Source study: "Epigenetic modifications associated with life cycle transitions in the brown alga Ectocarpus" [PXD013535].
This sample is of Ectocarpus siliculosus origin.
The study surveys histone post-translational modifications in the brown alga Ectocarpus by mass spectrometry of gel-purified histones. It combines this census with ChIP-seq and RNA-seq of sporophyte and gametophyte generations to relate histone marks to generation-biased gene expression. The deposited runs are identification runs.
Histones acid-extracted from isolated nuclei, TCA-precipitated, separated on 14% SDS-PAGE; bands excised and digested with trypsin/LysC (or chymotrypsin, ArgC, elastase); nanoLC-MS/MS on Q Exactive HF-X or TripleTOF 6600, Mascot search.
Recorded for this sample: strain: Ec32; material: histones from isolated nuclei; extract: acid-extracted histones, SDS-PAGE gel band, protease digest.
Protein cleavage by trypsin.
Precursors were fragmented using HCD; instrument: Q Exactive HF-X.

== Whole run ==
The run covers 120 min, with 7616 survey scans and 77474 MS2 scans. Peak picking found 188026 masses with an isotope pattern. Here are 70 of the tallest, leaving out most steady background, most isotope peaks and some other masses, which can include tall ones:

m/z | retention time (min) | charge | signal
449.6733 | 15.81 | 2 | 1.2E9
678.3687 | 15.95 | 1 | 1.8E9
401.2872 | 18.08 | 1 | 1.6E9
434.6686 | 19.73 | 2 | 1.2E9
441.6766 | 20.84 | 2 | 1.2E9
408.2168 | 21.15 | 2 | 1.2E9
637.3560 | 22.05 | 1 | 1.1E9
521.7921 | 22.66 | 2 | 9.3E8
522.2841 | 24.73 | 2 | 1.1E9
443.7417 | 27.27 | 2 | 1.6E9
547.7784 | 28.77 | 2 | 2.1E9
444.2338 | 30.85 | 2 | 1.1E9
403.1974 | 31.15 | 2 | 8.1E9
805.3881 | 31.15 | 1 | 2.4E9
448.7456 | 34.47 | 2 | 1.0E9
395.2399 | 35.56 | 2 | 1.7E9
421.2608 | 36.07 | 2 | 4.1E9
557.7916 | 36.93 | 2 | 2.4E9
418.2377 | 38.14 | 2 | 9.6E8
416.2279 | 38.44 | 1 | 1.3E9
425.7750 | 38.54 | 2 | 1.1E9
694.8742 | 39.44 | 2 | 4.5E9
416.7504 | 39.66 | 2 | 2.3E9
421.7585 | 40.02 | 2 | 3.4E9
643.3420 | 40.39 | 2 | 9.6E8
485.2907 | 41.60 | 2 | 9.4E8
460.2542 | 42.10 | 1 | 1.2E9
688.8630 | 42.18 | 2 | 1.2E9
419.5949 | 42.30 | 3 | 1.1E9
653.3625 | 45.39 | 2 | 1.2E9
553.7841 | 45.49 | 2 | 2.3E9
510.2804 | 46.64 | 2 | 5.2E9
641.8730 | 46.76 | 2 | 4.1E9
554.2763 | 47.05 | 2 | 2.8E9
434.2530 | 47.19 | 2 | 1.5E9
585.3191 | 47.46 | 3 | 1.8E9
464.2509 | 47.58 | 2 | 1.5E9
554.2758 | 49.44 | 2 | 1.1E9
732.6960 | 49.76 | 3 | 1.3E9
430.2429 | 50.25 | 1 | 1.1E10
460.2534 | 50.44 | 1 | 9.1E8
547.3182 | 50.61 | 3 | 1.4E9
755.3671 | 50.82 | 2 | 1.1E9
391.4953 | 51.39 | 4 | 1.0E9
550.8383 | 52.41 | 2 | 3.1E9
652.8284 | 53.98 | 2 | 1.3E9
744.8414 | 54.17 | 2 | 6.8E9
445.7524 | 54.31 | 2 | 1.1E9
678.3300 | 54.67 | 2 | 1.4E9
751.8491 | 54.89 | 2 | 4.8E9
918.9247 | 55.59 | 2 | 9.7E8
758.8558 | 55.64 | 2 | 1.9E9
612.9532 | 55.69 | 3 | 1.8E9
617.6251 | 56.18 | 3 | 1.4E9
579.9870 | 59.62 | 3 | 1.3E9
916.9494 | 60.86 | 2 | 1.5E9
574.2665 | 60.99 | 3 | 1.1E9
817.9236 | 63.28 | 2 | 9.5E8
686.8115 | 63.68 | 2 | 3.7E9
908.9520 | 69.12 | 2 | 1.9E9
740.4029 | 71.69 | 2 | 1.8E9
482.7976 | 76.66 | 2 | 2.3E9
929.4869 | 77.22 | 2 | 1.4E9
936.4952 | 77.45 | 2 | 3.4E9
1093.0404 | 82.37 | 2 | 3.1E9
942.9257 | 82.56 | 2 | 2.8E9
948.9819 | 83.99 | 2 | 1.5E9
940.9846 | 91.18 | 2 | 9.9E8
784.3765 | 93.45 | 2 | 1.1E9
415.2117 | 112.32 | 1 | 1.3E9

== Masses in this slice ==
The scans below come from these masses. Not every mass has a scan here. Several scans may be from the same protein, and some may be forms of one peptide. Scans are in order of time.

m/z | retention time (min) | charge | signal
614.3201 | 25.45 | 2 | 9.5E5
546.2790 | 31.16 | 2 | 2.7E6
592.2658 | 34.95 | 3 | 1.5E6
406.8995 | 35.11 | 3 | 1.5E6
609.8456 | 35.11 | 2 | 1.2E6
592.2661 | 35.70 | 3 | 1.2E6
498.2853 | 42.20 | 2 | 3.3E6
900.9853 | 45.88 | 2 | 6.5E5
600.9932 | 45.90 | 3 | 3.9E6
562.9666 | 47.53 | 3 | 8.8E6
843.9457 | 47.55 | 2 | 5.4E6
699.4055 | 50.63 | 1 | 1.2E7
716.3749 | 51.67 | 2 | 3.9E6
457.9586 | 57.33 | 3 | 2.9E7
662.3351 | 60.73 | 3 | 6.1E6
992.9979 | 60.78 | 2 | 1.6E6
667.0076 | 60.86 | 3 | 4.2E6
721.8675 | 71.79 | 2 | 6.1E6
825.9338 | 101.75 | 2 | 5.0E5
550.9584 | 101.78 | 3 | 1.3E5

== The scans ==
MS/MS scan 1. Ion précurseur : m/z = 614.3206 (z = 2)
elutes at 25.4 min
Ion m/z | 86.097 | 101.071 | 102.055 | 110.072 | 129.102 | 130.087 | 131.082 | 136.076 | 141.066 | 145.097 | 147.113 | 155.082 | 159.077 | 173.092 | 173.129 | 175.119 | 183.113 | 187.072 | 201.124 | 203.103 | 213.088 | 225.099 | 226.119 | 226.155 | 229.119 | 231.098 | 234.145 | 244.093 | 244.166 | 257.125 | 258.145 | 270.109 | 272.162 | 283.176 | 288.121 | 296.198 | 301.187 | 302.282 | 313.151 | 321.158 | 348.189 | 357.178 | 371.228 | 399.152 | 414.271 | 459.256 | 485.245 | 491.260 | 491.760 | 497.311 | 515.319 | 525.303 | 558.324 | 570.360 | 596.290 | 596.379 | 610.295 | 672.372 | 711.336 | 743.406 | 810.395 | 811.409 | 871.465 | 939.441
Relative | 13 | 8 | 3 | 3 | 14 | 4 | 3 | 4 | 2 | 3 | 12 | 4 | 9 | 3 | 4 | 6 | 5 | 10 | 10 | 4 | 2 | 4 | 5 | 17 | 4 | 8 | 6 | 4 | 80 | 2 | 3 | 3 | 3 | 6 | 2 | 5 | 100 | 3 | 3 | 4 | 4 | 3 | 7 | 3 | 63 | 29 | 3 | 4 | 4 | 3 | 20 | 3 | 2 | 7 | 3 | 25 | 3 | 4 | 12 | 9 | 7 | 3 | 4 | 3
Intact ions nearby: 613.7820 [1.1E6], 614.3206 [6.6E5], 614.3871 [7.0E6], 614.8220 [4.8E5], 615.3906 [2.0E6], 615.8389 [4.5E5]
Putative peptide: LDQQANVPQSK (prob. 99%)
Fragment matches:
147.113 y1
234.145 y2
459.256 y4
558.324 y5
672.372 y6
743.406 y7
871.465 y8
229.119 b2
357.178 b3
129.102 y1-H2O
130.087 y1-NH3
491.260 y9-H2O^2
201.124 a2
86.097 imm. L/I
101.071 imm. Q
491.760 y9-H2O^2 13C

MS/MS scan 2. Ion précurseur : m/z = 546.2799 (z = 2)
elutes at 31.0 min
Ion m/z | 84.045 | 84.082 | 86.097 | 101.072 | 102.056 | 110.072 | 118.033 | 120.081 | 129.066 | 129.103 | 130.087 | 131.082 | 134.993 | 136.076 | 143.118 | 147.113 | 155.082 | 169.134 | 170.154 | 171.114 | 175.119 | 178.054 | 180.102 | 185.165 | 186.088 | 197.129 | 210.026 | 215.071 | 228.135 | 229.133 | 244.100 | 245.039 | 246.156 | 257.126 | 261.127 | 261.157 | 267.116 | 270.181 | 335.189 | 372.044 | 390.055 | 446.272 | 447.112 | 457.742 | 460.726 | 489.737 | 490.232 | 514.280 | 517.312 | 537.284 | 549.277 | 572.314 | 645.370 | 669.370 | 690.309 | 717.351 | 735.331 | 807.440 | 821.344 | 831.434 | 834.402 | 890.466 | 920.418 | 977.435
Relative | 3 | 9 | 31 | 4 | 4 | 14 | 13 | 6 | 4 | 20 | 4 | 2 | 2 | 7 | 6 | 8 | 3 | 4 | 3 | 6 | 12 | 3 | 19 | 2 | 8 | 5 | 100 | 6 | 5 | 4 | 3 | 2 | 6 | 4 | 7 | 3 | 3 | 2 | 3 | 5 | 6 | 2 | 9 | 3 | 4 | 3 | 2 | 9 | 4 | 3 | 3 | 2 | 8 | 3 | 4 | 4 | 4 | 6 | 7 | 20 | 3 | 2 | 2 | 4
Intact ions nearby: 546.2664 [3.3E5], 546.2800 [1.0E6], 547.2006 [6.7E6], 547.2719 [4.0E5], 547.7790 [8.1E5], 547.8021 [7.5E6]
Putative peptide: LM(+15.99)GEGAASIAR (prob. 99%)
Fragment matches:
175.119 y1
246.156 y2
446.272 y4
517.312 y5
645.370 y7
831.434 y9
489.737 y10^2
261.127 b2
229.133 y2-NH3
457.742 y10-CH4SO^2
197.129 b2-CH4SO
514.280 precursor-CH4SO^2
84.045 imm. E-H2O
86.097 imm. L/I
102.056 imm. E

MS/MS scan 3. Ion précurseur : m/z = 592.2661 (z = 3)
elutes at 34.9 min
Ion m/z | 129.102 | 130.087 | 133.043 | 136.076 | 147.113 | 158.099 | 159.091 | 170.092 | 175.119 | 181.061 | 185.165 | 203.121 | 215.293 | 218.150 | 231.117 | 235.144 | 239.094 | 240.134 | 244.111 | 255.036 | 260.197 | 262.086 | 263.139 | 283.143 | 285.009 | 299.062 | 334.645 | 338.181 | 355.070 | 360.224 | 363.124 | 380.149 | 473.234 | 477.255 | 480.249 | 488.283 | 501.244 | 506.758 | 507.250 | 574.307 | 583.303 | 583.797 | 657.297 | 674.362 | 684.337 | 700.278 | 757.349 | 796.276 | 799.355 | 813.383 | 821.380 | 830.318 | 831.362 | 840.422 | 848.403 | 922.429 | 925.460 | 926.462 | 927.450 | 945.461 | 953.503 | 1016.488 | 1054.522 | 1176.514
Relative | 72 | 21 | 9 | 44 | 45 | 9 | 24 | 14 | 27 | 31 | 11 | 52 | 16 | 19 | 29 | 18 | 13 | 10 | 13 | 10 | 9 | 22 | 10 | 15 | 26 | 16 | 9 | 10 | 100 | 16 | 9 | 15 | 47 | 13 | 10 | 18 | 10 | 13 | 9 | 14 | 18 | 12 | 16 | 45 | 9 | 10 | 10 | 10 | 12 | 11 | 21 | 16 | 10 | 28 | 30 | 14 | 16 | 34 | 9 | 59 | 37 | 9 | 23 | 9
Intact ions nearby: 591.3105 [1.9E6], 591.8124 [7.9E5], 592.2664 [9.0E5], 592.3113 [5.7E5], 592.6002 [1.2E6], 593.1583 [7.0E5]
Putative peptide: NM(+15.99)TVHC(+57.02)APC(+71.04)WQNVK (prob. 90%)
Fragment matches:
147.113 y1
360.224 y3
488.283 y4
674.362 y5
848.403 y6
945.461 y7
473.234 y7^2
1016.488 y8
657.297 y10^2
757.349 y12^2
262.086 b2
380.149 b6^2
129.102 y1-H2O
130.087 y1-NH3
338.181 TVH internal
799.355 PC(+71.04)WQNV internal
133.043 imm. C(cam)
159.091 imm. W

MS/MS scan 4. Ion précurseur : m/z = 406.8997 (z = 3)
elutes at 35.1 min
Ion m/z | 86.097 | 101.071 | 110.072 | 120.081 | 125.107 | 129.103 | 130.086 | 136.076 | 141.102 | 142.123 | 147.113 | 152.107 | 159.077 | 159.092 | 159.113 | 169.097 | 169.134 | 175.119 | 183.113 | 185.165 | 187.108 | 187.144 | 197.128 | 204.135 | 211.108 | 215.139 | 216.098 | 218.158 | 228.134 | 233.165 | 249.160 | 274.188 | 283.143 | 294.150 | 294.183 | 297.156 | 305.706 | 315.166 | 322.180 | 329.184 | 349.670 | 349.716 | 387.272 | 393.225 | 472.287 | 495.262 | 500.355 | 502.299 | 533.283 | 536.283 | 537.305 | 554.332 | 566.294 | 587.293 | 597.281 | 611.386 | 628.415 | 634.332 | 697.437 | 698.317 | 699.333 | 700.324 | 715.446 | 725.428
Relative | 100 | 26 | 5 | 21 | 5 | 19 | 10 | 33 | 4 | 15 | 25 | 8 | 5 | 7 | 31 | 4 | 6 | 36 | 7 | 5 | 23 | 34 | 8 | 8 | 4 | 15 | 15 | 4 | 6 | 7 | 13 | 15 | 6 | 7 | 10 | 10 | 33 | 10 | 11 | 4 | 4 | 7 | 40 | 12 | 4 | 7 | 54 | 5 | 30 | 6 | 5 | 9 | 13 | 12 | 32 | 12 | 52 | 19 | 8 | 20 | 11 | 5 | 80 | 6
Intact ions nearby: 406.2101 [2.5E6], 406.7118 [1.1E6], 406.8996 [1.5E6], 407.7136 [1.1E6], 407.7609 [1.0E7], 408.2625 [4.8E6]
Putative peptide: KNPTLVSFQGK (prob. 90%)
Fragment matches:
147.113 y1
204.135 y2
566.294 y5
554.332 b5
129.103 y1-H2O
130.086 y1-NH3
187.108 y2-NH3
315.166 y3-NH3
537.305 b5-NH3
86.097 imm. L/I
101.071 imm. Q
120.081 imm. F

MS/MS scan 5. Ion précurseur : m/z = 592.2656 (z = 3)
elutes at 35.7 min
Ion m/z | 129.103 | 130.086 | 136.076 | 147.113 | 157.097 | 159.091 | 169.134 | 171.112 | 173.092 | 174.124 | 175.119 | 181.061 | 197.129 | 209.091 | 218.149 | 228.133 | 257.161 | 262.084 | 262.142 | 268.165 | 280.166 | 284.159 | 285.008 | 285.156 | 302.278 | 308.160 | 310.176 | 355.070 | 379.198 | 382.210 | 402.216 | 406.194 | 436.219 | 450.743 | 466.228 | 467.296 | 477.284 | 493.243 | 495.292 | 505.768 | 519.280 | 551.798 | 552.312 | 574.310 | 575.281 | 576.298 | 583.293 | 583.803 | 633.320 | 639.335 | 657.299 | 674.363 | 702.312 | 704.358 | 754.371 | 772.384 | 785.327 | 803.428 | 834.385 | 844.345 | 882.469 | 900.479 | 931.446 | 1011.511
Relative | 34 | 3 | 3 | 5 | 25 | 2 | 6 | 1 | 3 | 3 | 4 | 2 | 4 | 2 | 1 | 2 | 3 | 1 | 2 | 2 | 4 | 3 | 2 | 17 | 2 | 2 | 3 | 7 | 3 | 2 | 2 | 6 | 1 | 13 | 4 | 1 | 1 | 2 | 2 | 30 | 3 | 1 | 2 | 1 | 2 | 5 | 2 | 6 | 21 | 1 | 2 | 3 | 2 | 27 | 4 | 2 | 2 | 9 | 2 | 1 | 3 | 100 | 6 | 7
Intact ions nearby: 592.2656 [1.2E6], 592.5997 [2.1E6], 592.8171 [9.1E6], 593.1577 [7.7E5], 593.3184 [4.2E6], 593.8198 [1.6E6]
Putative peptide: NM(+15.99)TVHC(+71.04)APC(+57.02)WQNVK (prob. 40%)
Fragment matches:
147.113 y1
674.363 y5
834.385 y6
931.446 y7
466.228 y7^2
657.299 y10^2
262.084 b2
844.345 b7
129.103 y1-H2O
130.086 y1-NH3
159.091 imm. W

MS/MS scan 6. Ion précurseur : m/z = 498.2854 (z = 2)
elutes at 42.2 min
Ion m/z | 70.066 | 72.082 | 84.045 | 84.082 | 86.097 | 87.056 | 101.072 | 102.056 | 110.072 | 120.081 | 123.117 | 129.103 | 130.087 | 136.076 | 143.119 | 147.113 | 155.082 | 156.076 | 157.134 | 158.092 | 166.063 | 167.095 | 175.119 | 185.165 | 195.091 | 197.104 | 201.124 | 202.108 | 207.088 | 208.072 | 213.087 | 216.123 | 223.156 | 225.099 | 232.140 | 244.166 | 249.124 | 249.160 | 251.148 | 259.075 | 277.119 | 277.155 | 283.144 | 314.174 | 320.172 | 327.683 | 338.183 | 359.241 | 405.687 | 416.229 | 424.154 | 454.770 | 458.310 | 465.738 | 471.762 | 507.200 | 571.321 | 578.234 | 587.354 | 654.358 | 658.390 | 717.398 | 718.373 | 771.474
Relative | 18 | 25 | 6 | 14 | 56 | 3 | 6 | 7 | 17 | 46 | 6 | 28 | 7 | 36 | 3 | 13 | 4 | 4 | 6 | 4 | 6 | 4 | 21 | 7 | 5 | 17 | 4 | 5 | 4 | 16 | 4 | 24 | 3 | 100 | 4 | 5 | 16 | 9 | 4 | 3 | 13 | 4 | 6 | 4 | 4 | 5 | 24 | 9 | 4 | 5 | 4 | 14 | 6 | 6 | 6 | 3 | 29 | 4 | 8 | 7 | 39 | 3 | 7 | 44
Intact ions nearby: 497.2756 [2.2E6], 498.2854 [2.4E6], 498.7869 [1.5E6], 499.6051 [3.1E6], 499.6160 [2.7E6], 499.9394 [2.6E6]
Putative peptide: SHLAELLGR (prob. 99%)
Fragment matches:
175.119 y1
232.140 y2
458.310 y4
587.354 y5
658.390 y6
771.474 y7
454.770 y8^2
225.099 b2
338.183 b3
158.092 y1-NH3
207.088 b2-H2O
320.172 b3-H2O
197.104 a2
314.174 LAE internal
84.045 imm. E-H2O
86.097 imm. L/I
102.056 imm. E
110.072 imm. H

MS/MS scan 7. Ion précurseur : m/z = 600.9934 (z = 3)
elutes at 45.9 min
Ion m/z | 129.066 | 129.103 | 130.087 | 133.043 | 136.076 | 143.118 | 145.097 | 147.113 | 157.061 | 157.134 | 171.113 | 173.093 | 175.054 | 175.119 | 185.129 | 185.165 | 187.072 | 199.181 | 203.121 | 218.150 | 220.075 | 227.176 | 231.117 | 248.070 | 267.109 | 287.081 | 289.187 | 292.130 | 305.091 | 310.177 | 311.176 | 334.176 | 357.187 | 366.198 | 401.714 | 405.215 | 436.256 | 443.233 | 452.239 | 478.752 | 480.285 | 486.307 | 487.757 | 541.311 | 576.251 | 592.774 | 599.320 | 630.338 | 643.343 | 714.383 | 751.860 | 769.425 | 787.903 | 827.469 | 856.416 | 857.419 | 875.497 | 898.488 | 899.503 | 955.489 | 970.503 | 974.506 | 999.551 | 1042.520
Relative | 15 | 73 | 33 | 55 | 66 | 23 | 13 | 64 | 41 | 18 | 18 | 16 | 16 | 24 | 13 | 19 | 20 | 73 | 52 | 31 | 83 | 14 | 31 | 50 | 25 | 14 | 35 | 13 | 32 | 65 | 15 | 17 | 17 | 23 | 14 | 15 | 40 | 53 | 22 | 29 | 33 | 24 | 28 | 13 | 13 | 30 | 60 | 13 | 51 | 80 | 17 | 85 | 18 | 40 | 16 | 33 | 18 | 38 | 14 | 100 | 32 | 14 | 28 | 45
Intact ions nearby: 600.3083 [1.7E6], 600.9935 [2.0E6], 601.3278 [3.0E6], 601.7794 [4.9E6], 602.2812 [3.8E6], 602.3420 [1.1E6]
Putative peptide: LIHEHTATALAYGIYK (prob. 99%)
Fragment matches:
147.113 y1
310.177 y2
480.285 y4
643.343 y5
714.383 y6
827.469 y7
999.551 y9
787.903 y14^2
227.176 b2
630.338 b5
366.198 b6^2
401.714 b7^2
452.239 b8^2
974.506 b9
487.757 b9^2
129.103 y1-H2O
130.087 y1-NH3
357.187 b6-H2O^2
443.233 b8-H2O^2
478.752 b9-H2O^2
199.181 a2
292.130 AYG internal
334.176 YGI internal
405.215 LAYG internal
136.076 imm. Y
Probably mixed in: C(+57.02)SGEGIYFAAK/2 at m/z 601.78, with y2 218.150, b2 248.070, y3 289.187, b3 305.091, y4 436.256, y5 599.320, y7 769.425, y9 955.489, y10 1042.520

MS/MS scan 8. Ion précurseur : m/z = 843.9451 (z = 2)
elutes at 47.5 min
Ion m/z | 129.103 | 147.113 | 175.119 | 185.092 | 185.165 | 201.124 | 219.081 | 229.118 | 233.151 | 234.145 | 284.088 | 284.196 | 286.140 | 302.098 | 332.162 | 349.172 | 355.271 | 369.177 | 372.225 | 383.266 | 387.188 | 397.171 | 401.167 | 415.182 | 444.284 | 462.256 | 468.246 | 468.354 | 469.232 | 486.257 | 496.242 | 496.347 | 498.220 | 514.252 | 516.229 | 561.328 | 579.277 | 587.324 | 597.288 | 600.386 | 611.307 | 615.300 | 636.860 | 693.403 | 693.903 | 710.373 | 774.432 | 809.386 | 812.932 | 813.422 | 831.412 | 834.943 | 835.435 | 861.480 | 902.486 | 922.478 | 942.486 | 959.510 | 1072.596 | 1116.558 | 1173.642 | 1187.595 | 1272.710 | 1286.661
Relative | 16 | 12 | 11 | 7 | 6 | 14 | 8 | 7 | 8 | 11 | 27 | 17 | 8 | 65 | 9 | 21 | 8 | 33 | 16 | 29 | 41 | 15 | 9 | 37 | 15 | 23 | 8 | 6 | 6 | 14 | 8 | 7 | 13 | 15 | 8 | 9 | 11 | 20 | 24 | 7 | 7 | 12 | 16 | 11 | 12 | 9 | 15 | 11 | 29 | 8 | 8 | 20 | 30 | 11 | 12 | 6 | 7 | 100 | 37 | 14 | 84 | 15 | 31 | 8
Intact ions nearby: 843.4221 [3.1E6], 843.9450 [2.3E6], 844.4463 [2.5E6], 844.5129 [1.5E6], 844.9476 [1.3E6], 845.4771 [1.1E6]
Putative peptide: EGDIVTIGQC(+71.04)RPLSK (prob. 90%)
Fragment matches:
147.113 y1
234.145 y2
444.284 y4
600.386 y5
774.432 y6
902.486 y7
959.510 y8
1072.596 y9
1173.642 y10
587.324 y10^2
1272.710 y11
636.860 y11^2
693.403 y12^2
302.098 b3
415.182 b4
514.252 b5
615.300 b6
129.103 y1-H2O
942.486 y8-NH3
284.088 b3-H2O
397.171 b4-H2O
496.242 b5-H2O
597.288 b6-H2O
710.373 b7-H2O
387.188 a4
486.257 a5
834.943 precursor-H2O^2
835.435 precursor-NH3^2
201.124 VT internal
229.118 DI internal
286.140 GDI internal
693.903 y12^2 13C

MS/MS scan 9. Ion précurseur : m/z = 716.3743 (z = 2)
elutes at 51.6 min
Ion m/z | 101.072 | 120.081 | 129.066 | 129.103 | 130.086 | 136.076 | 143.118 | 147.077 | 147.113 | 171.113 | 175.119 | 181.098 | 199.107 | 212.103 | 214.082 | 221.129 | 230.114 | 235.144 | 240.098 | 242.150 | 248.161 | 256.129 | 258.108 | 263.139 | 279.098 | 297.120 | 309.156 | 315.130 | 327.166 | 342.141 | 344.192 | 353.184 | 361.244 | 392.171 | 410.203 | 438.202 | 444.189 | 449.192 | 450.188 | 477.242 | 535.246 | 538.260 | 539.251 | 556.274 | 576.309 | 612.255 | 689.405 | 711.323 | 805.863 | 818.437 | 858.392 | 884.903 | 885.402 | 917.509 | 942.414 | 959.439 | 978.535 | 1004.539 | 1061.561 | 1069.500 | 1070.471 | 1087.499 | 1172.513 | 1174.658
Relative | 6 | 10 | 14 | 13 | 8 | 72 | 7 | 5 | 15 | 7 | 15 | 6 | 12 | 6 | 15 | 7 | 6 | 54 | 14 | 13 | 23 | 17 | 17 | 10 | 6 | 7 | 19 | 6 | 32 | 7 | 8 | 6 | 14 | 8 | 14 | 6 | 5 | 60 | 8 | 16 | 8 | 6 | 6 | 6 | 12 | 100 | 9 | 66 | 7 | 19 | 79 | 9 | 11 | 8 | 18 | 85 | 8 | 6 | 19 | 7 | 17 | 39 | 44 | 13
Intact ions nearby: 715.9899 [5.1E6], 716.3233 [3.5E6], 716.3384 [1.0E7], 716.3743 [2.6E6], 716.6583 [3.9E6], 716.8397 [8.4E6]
Putative peptide: EQLGSVEIVGGSTR (prob. 90%)
Fragment matches:
175.119 y1
477.242 y5
576.309 y6
818.437 y8
917.509 y9
1004.539 y10
1061.561 y11
1174.658 y12
258.108 b2
240.098 b2-H2O
353.184 b3-H2O
410.203 b4-H2O
230.114 a2
101.072 imm. Q

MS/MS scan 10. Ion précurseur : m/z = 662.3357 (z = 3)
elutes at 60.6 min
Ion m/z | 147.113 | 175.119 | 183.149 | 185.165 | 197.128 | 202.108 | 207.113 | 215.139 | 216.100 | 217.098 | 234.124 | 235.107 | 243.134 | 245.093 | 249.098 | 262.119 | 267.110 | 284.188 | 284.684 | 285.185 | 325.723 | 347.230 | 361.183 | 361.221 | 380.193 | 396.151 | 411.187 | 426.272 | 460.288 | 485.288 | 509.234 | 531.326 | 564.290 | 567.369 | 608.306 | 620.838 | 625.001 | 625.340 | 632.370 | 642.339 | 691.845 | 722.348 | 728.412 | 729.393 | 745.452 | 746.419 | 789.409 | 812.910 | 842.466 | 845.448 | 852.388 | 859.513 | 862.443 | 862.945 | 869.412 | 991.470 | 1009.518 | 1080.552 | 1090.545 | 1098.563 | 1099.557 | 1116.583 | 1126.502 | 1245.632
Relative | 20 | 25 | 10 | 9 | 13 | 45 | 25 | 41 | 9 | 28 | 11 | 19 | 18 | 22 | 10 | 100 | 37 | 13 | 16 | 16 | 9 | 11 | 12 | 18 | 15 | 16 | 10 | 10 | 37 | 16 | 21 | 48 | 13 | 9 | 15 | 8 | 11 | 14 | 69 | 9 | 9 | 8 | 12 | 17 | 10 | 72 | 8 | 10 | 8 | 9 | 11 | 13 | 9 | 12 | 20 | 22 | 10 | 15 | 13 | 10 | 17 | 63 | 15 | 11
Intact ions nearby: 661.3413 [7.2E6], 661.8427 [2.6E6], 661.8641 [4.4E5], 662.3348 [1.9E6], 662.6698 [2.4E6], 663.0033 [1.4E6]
Putative peptide: FNVLEHEPC(+57.02)INTAVSVR (prob. 99%)
Fragment matches:
175.119 y1
361.221 y3
460.288 y4
531.326 y5
632.370 y6
746.419 y7
1116.583 y10
1245.632 y11
691.845 y12^2
812.910 y14^2
862.443 y15^2
262.119 b2
361.183 b3
869.412 b7
1126.502 b9
728.412 y7-H2O
729.393 y7-NH3
842.466 y8-NH3
1098.563 y10-H2O
1099.557 y10-NH3
245.093 b2-NH3
852.388 b7-NH3
234.124 a2
215.139 LE-CO internal
216.100 NT internal
243.134 LE internal
249.098 EH-H2O internal
267.110 EH internal
380.193 LEH internal
396.151 EHE internal
509.234 LEHE internal
862.945 y15^2 13C

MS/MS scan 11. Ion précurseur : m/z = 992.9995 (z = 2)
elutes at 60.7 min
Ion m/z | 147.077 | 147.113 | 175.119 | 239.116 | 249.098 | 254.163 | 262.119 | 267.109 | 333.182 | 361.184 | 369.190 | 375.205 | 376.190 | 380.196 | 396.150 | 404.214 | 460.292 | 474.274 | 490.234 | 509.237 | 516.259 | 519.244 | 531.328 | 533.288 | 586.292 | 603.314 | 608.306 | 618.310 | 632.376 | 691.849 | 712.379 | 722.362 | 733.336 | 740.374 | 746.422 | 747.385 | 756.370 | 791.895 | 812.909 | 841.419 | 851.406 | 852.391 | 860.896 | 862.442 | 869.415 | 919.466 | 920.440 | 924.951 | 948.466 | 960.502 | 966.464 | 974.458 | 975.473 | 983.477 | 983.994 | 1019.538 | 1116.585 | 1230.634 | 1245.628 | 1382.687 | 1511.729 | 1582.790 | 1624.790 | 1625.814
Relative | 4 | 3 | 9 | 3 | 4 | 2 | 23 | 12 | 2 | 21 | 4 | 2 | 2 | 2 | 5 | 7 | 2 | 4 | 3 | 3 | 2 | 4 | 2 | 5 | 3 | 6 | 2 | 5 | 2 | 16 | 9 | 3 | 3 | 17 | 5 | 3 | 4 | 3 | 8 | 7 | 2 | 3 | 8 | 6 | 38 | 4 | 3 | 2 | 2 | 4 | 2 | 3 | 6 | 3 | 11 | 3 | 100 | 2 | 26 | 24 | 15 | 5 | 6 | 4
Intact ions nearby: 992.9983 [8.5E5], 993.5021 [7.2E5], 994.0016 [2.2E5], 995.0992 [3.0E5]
Same neutral mass as scan 10, in a different charge state and at about the same time. Recurring here: scan 10's y4, y5, y6, y7, y10, y11, y12^2 and y15^2.
Putative peptide: FNVLEHEPC(+57.02)INTAVSVR (prob. 99%)
Fragment matches:
175.119 y1
460.292 y4
531.328 y5
632.376 y6
746.422 y7
1019.538 y9
1116.585 y10
1245.628 y11
1382.687 y12
691.849 y12^2
1511.729 y13
756.370 y13^2
862.442 y15^2
919.466 y16^2
262.119 b2
361.184 b3
474.274 b4
603.314 b5
740.374 b6
869.415 b7
966.464 b8
1624.790 b14
812.909 b14^2
586.292 b5-NH3
722.362 b6-H2O
851.406 b7-H2O
852.391 b7-NH3
948.466 b8-H2O
712.379 a6
841.419 a7
983.994 precursor-H2O^2
239.116 EH-CO internal
249.098 EH-H2O internal
267.109 EH internal
380.196 LEH internal
396.150 EHE internal
509.237 LEHE internal

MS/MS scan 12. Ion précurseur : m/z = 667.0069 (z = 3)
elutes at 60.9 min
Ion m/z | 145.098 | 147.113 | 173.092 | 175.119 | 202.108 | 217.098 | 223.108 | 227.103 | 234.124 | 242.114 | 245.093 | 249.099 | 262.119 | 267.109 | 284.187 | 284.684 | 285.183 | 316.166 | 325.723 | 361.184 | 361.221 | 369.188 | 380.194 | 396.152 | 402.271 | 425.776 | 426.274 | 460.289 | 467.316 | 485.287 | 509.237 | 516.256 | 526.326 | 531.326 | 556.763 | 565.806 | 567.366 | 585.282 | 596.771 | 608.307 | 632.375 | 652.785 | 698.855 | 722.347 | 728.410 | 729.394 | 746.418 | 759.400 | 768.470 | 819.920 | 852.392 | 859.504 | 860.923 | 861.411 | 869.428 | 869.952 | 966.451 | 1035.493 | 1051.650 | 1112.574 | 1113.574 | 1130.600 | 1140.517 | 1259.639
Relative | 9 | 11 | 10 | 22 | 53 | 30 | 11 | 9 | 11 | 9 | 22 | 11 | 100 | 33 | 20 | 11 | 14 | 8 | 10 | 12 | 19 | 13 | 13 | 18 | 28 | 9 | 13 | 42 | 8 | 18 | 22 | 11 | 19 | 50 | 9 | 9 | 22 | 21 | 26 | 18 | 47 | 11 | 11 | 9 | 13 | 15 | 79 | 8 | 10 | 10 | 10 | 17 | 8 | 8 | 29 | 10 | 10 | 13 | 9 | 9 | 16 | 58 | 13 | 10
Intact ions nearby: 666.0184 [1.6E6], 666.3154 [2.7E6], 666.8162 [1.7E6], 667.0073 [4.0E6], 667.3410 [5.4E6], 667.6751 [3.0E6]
Relative to scan 10, the neutral mass is about 14.01 Da heavier. The peaks in common include that scan's b2, b3, y1, y3, y4, y5, y6 and y7. Moved by the same mass, divided by the ion's charge: that scan's b9 to 1140.517, y10 to 1130.600, y11 to 1259.639, y12^2 to 698.855, y14^2 to 819.920.
Putative peptide: FNVLEHEPC(+71.04)INTAVSVR (prob. 75%)
Fragment matches:
175.119 y1
361.221 y3
460.289 y4
531.326 y5
632.375 y6
746.418 y7
859.504 y8
1130.600 y10
565.806 y10^2
1259.639 y11
698.855 y12^2
819.920 y14^2
262.119 b2
361.184 b3
1140.517 b9
728.410 y7-H2O
729.394 y7-NH3
1113.574 y10-NH3
245.093 b2-NH3
852.392 b7-NH3
234.124 a2
145.098 TA-CO internal
173.092 TA internal
227.103 EP internal
249.099 EH-H2O internal
267.109 EH internal
380.194 LEH internal
396.152 EHE internal
509.237 LEHE internal

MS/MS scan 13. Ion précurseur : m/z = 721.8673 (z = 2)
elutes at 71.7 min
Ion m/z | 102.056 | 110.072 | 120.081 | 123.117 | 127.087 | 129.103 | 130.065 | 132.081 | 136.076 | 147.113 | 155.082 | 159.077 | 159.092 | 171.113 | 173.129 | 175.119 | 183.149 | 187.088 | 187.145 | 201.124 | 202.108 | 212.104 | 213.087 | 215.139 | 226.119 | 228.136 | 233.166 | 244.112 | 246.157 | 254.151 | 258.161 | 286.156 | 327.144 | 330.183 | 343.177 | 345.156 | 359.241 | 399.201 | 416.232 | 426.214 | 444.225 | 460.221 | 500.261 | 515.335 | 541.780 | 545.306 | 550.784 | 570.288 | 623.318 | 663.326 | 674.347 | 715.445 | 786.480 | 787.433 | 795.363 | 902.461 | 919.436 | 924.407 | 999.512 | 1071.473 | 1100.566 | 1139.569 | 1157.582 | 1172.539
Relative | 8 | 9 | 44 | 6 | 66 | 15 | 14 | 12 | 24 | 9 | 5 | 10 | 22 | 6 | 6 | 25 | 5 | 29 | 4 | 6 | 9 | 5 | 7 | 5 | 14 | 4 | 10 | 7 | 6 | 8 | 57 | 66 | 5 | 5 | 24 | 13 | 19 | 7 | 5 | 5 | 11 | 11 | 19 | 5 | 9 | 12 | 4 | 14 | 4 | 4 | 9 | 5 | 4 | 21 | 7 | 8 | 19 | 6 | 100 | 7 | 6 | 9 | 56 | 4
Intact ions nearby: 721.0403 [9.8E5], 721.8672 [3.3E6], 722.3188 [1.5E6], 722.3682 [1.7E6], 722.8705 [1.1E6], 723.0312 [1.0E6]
Putative peptide: VWGTPDLEADLAR (prob. 99%)
Fragment matches:
175.119 y1
246.157 y2
359.241 y3
545.306 y5
674.347 y6
787.433 y7
902.461 y8
999.512 y9
500.261 y9^2
1100.566 y10
550.784 y10^2
1157.582 y11
286.156 b2
343.177 b3
444.225 b4
541.780 y10-H2O^2
1139.569 y11-H2O
570.288 y11-H2O^2
663.326 y12-H2O^2
426.214 b4-H2O
258.161 a2
416.232 a4
213.087 PD internal
327.144 WGT-H2O internal
345.156 WGT internal
102.056 imm. E
159.092 imm. W
Probably mixed in: GTLTFEGDATFER/2 at m/z 722.34, with b2 159.077, y5 623.318, y7 795.363, y8 924.407, y9 1071.473

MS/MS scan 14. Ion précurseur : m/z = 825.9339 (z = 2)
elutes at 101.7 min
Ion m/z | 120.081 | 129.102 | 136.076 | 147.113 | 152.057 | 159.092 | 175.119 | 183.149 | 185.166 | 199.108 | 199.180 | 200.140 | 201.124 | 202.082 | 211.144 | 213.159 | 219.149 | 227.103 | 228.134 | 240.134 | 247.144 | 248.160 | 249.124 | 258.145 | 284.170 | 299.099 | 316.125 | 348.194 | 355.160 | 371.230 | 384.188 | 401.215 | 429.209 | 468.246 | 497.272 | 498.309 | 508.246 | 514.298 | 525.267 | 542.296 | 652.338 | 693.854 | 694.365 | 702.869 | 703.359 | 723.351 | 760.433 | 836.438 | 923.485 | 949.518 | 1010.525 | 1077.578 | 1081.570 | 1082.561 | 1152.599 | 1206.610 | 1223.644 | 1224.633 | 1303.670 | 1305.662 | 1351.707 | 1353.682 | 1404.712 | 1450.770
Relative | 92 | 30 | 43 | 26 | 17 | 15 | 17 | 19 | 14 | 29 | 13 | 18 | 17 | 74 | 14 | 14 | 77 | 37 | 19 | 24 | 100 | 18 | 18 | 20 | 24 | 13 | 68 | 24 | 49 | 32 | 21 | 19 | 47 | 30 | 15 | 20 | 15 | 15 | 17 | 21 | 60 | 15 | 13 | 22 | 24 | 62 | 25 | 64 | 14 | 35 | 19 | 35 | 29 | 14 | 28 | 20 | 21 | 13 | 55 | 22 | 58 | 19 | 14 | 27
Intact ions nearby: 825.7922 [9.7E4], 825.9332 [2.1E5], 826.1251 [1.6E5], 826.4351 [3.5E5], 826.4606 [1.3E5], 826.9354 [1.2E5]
Putative peptide: VFTPEQIIAC(+57.02)MLTK (prob. 99%)
Fragment matches:
147.113 y1
248.160 y2
723.351 y6
836.438 y7
949.518 y8
1077.578 y9
1206.610 y10
1303.670 y11
652.338 y11^2
1404.712 y12
702.869 y12^2
247.144 b2
348.194 b3
129.102 y1-H2O
693.854 y12-H2O^2
219.149 a2
355.160 PEQ internal
468.246 PEQI internal
120.081 imm. F

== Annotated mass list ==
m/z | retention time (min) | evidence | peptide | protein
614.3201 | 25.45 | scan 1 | LDQQANVPQSK | Hsp
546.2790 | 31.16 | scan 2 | LM(+15.99)GEGAASIAR | Hsp
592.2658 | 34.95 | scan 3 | NM(+15.99)TVHC(+57.02)APC(+71.04)WQNVK | Small ribosomal subunit protein uS17 (D7FQB6)
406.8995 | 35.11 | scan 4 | KNPTLVSFQGK | Hsp
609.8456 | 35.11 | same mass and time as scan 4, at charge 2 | KNPTLVSFQGK | Hsp
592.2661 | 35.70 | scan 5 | NM(+15.99)TVHC(+71.04)APC(+57.02)WQNVK (only a guess) | Small ribosomal subunit protein uS17 (D7FQB6), if the peptide is right
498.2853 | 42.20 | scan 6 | SHLAELLGR | Hsp
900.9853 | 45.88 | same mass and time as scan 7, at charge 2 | LIHEHTATALAYGIYK | Hsp
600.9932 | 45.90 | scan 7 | LIHEHTATALAYGIYK | Hsp
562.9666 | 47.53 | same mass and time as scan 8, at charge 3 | EGDIVTIGQC(+71.04)RPLSK | Small ribosomal subunit protein uS17 (D7FQB6)
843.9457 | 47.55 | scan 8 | EGDIVTIGQC(+71.04)RPLSK | Small ribosomal subunit protein uS17 (D7FQB6)
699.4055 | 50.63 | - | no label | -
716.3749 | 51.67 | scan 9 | EQLGSVEIVGGSTR | Hsp
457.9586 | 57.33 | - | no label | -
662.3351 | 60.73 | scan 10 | FNVLEHEPC(+57.02)INTAVSVR | Small ribosomal subunit protein uS17 (D7FQB6)
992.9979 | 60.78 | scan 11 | FNVLEHEPC(+57.02)INTAVSVR | Small ribosomal subunit protein uS17 (D7FQB6)
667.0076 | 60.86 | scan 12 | FNVLEHEPC(+71.04)INTAVSVR (uncertain) | Small ribosomal subunit protein uS17 (D7FQB6), if the peptide is right
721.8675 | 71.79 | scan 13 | VWGTPDLEADLAR | Hsp
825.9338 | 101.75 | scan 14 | VFTPEQIIAC(+57.02)MLTK | Hsp
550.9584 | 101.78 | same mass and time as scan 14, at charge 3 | VFTPEQIIAC(+57.02)MLTK | Hsp

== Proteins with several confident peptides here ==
- Scans 1, 2, 4, 6, 7, 9, 13 and 14: 8 peptides of Heat shock protein 70 (Hsp, D8LNI3). These scans cover residues 34-44, 47-57, 74-86, 112-125, 172-187, 337-350, 356-364 and 766-776 of its 914 residues.
- Scans 3, 8, 10 and 11: 3 peptides of Small ribosomal subunit protein uS17 (Esi_0002_0268, D7FQB6). These scans cover residues 137-165 and 169-185 of its 191 residues. Scans 5 and 12 may belong here too.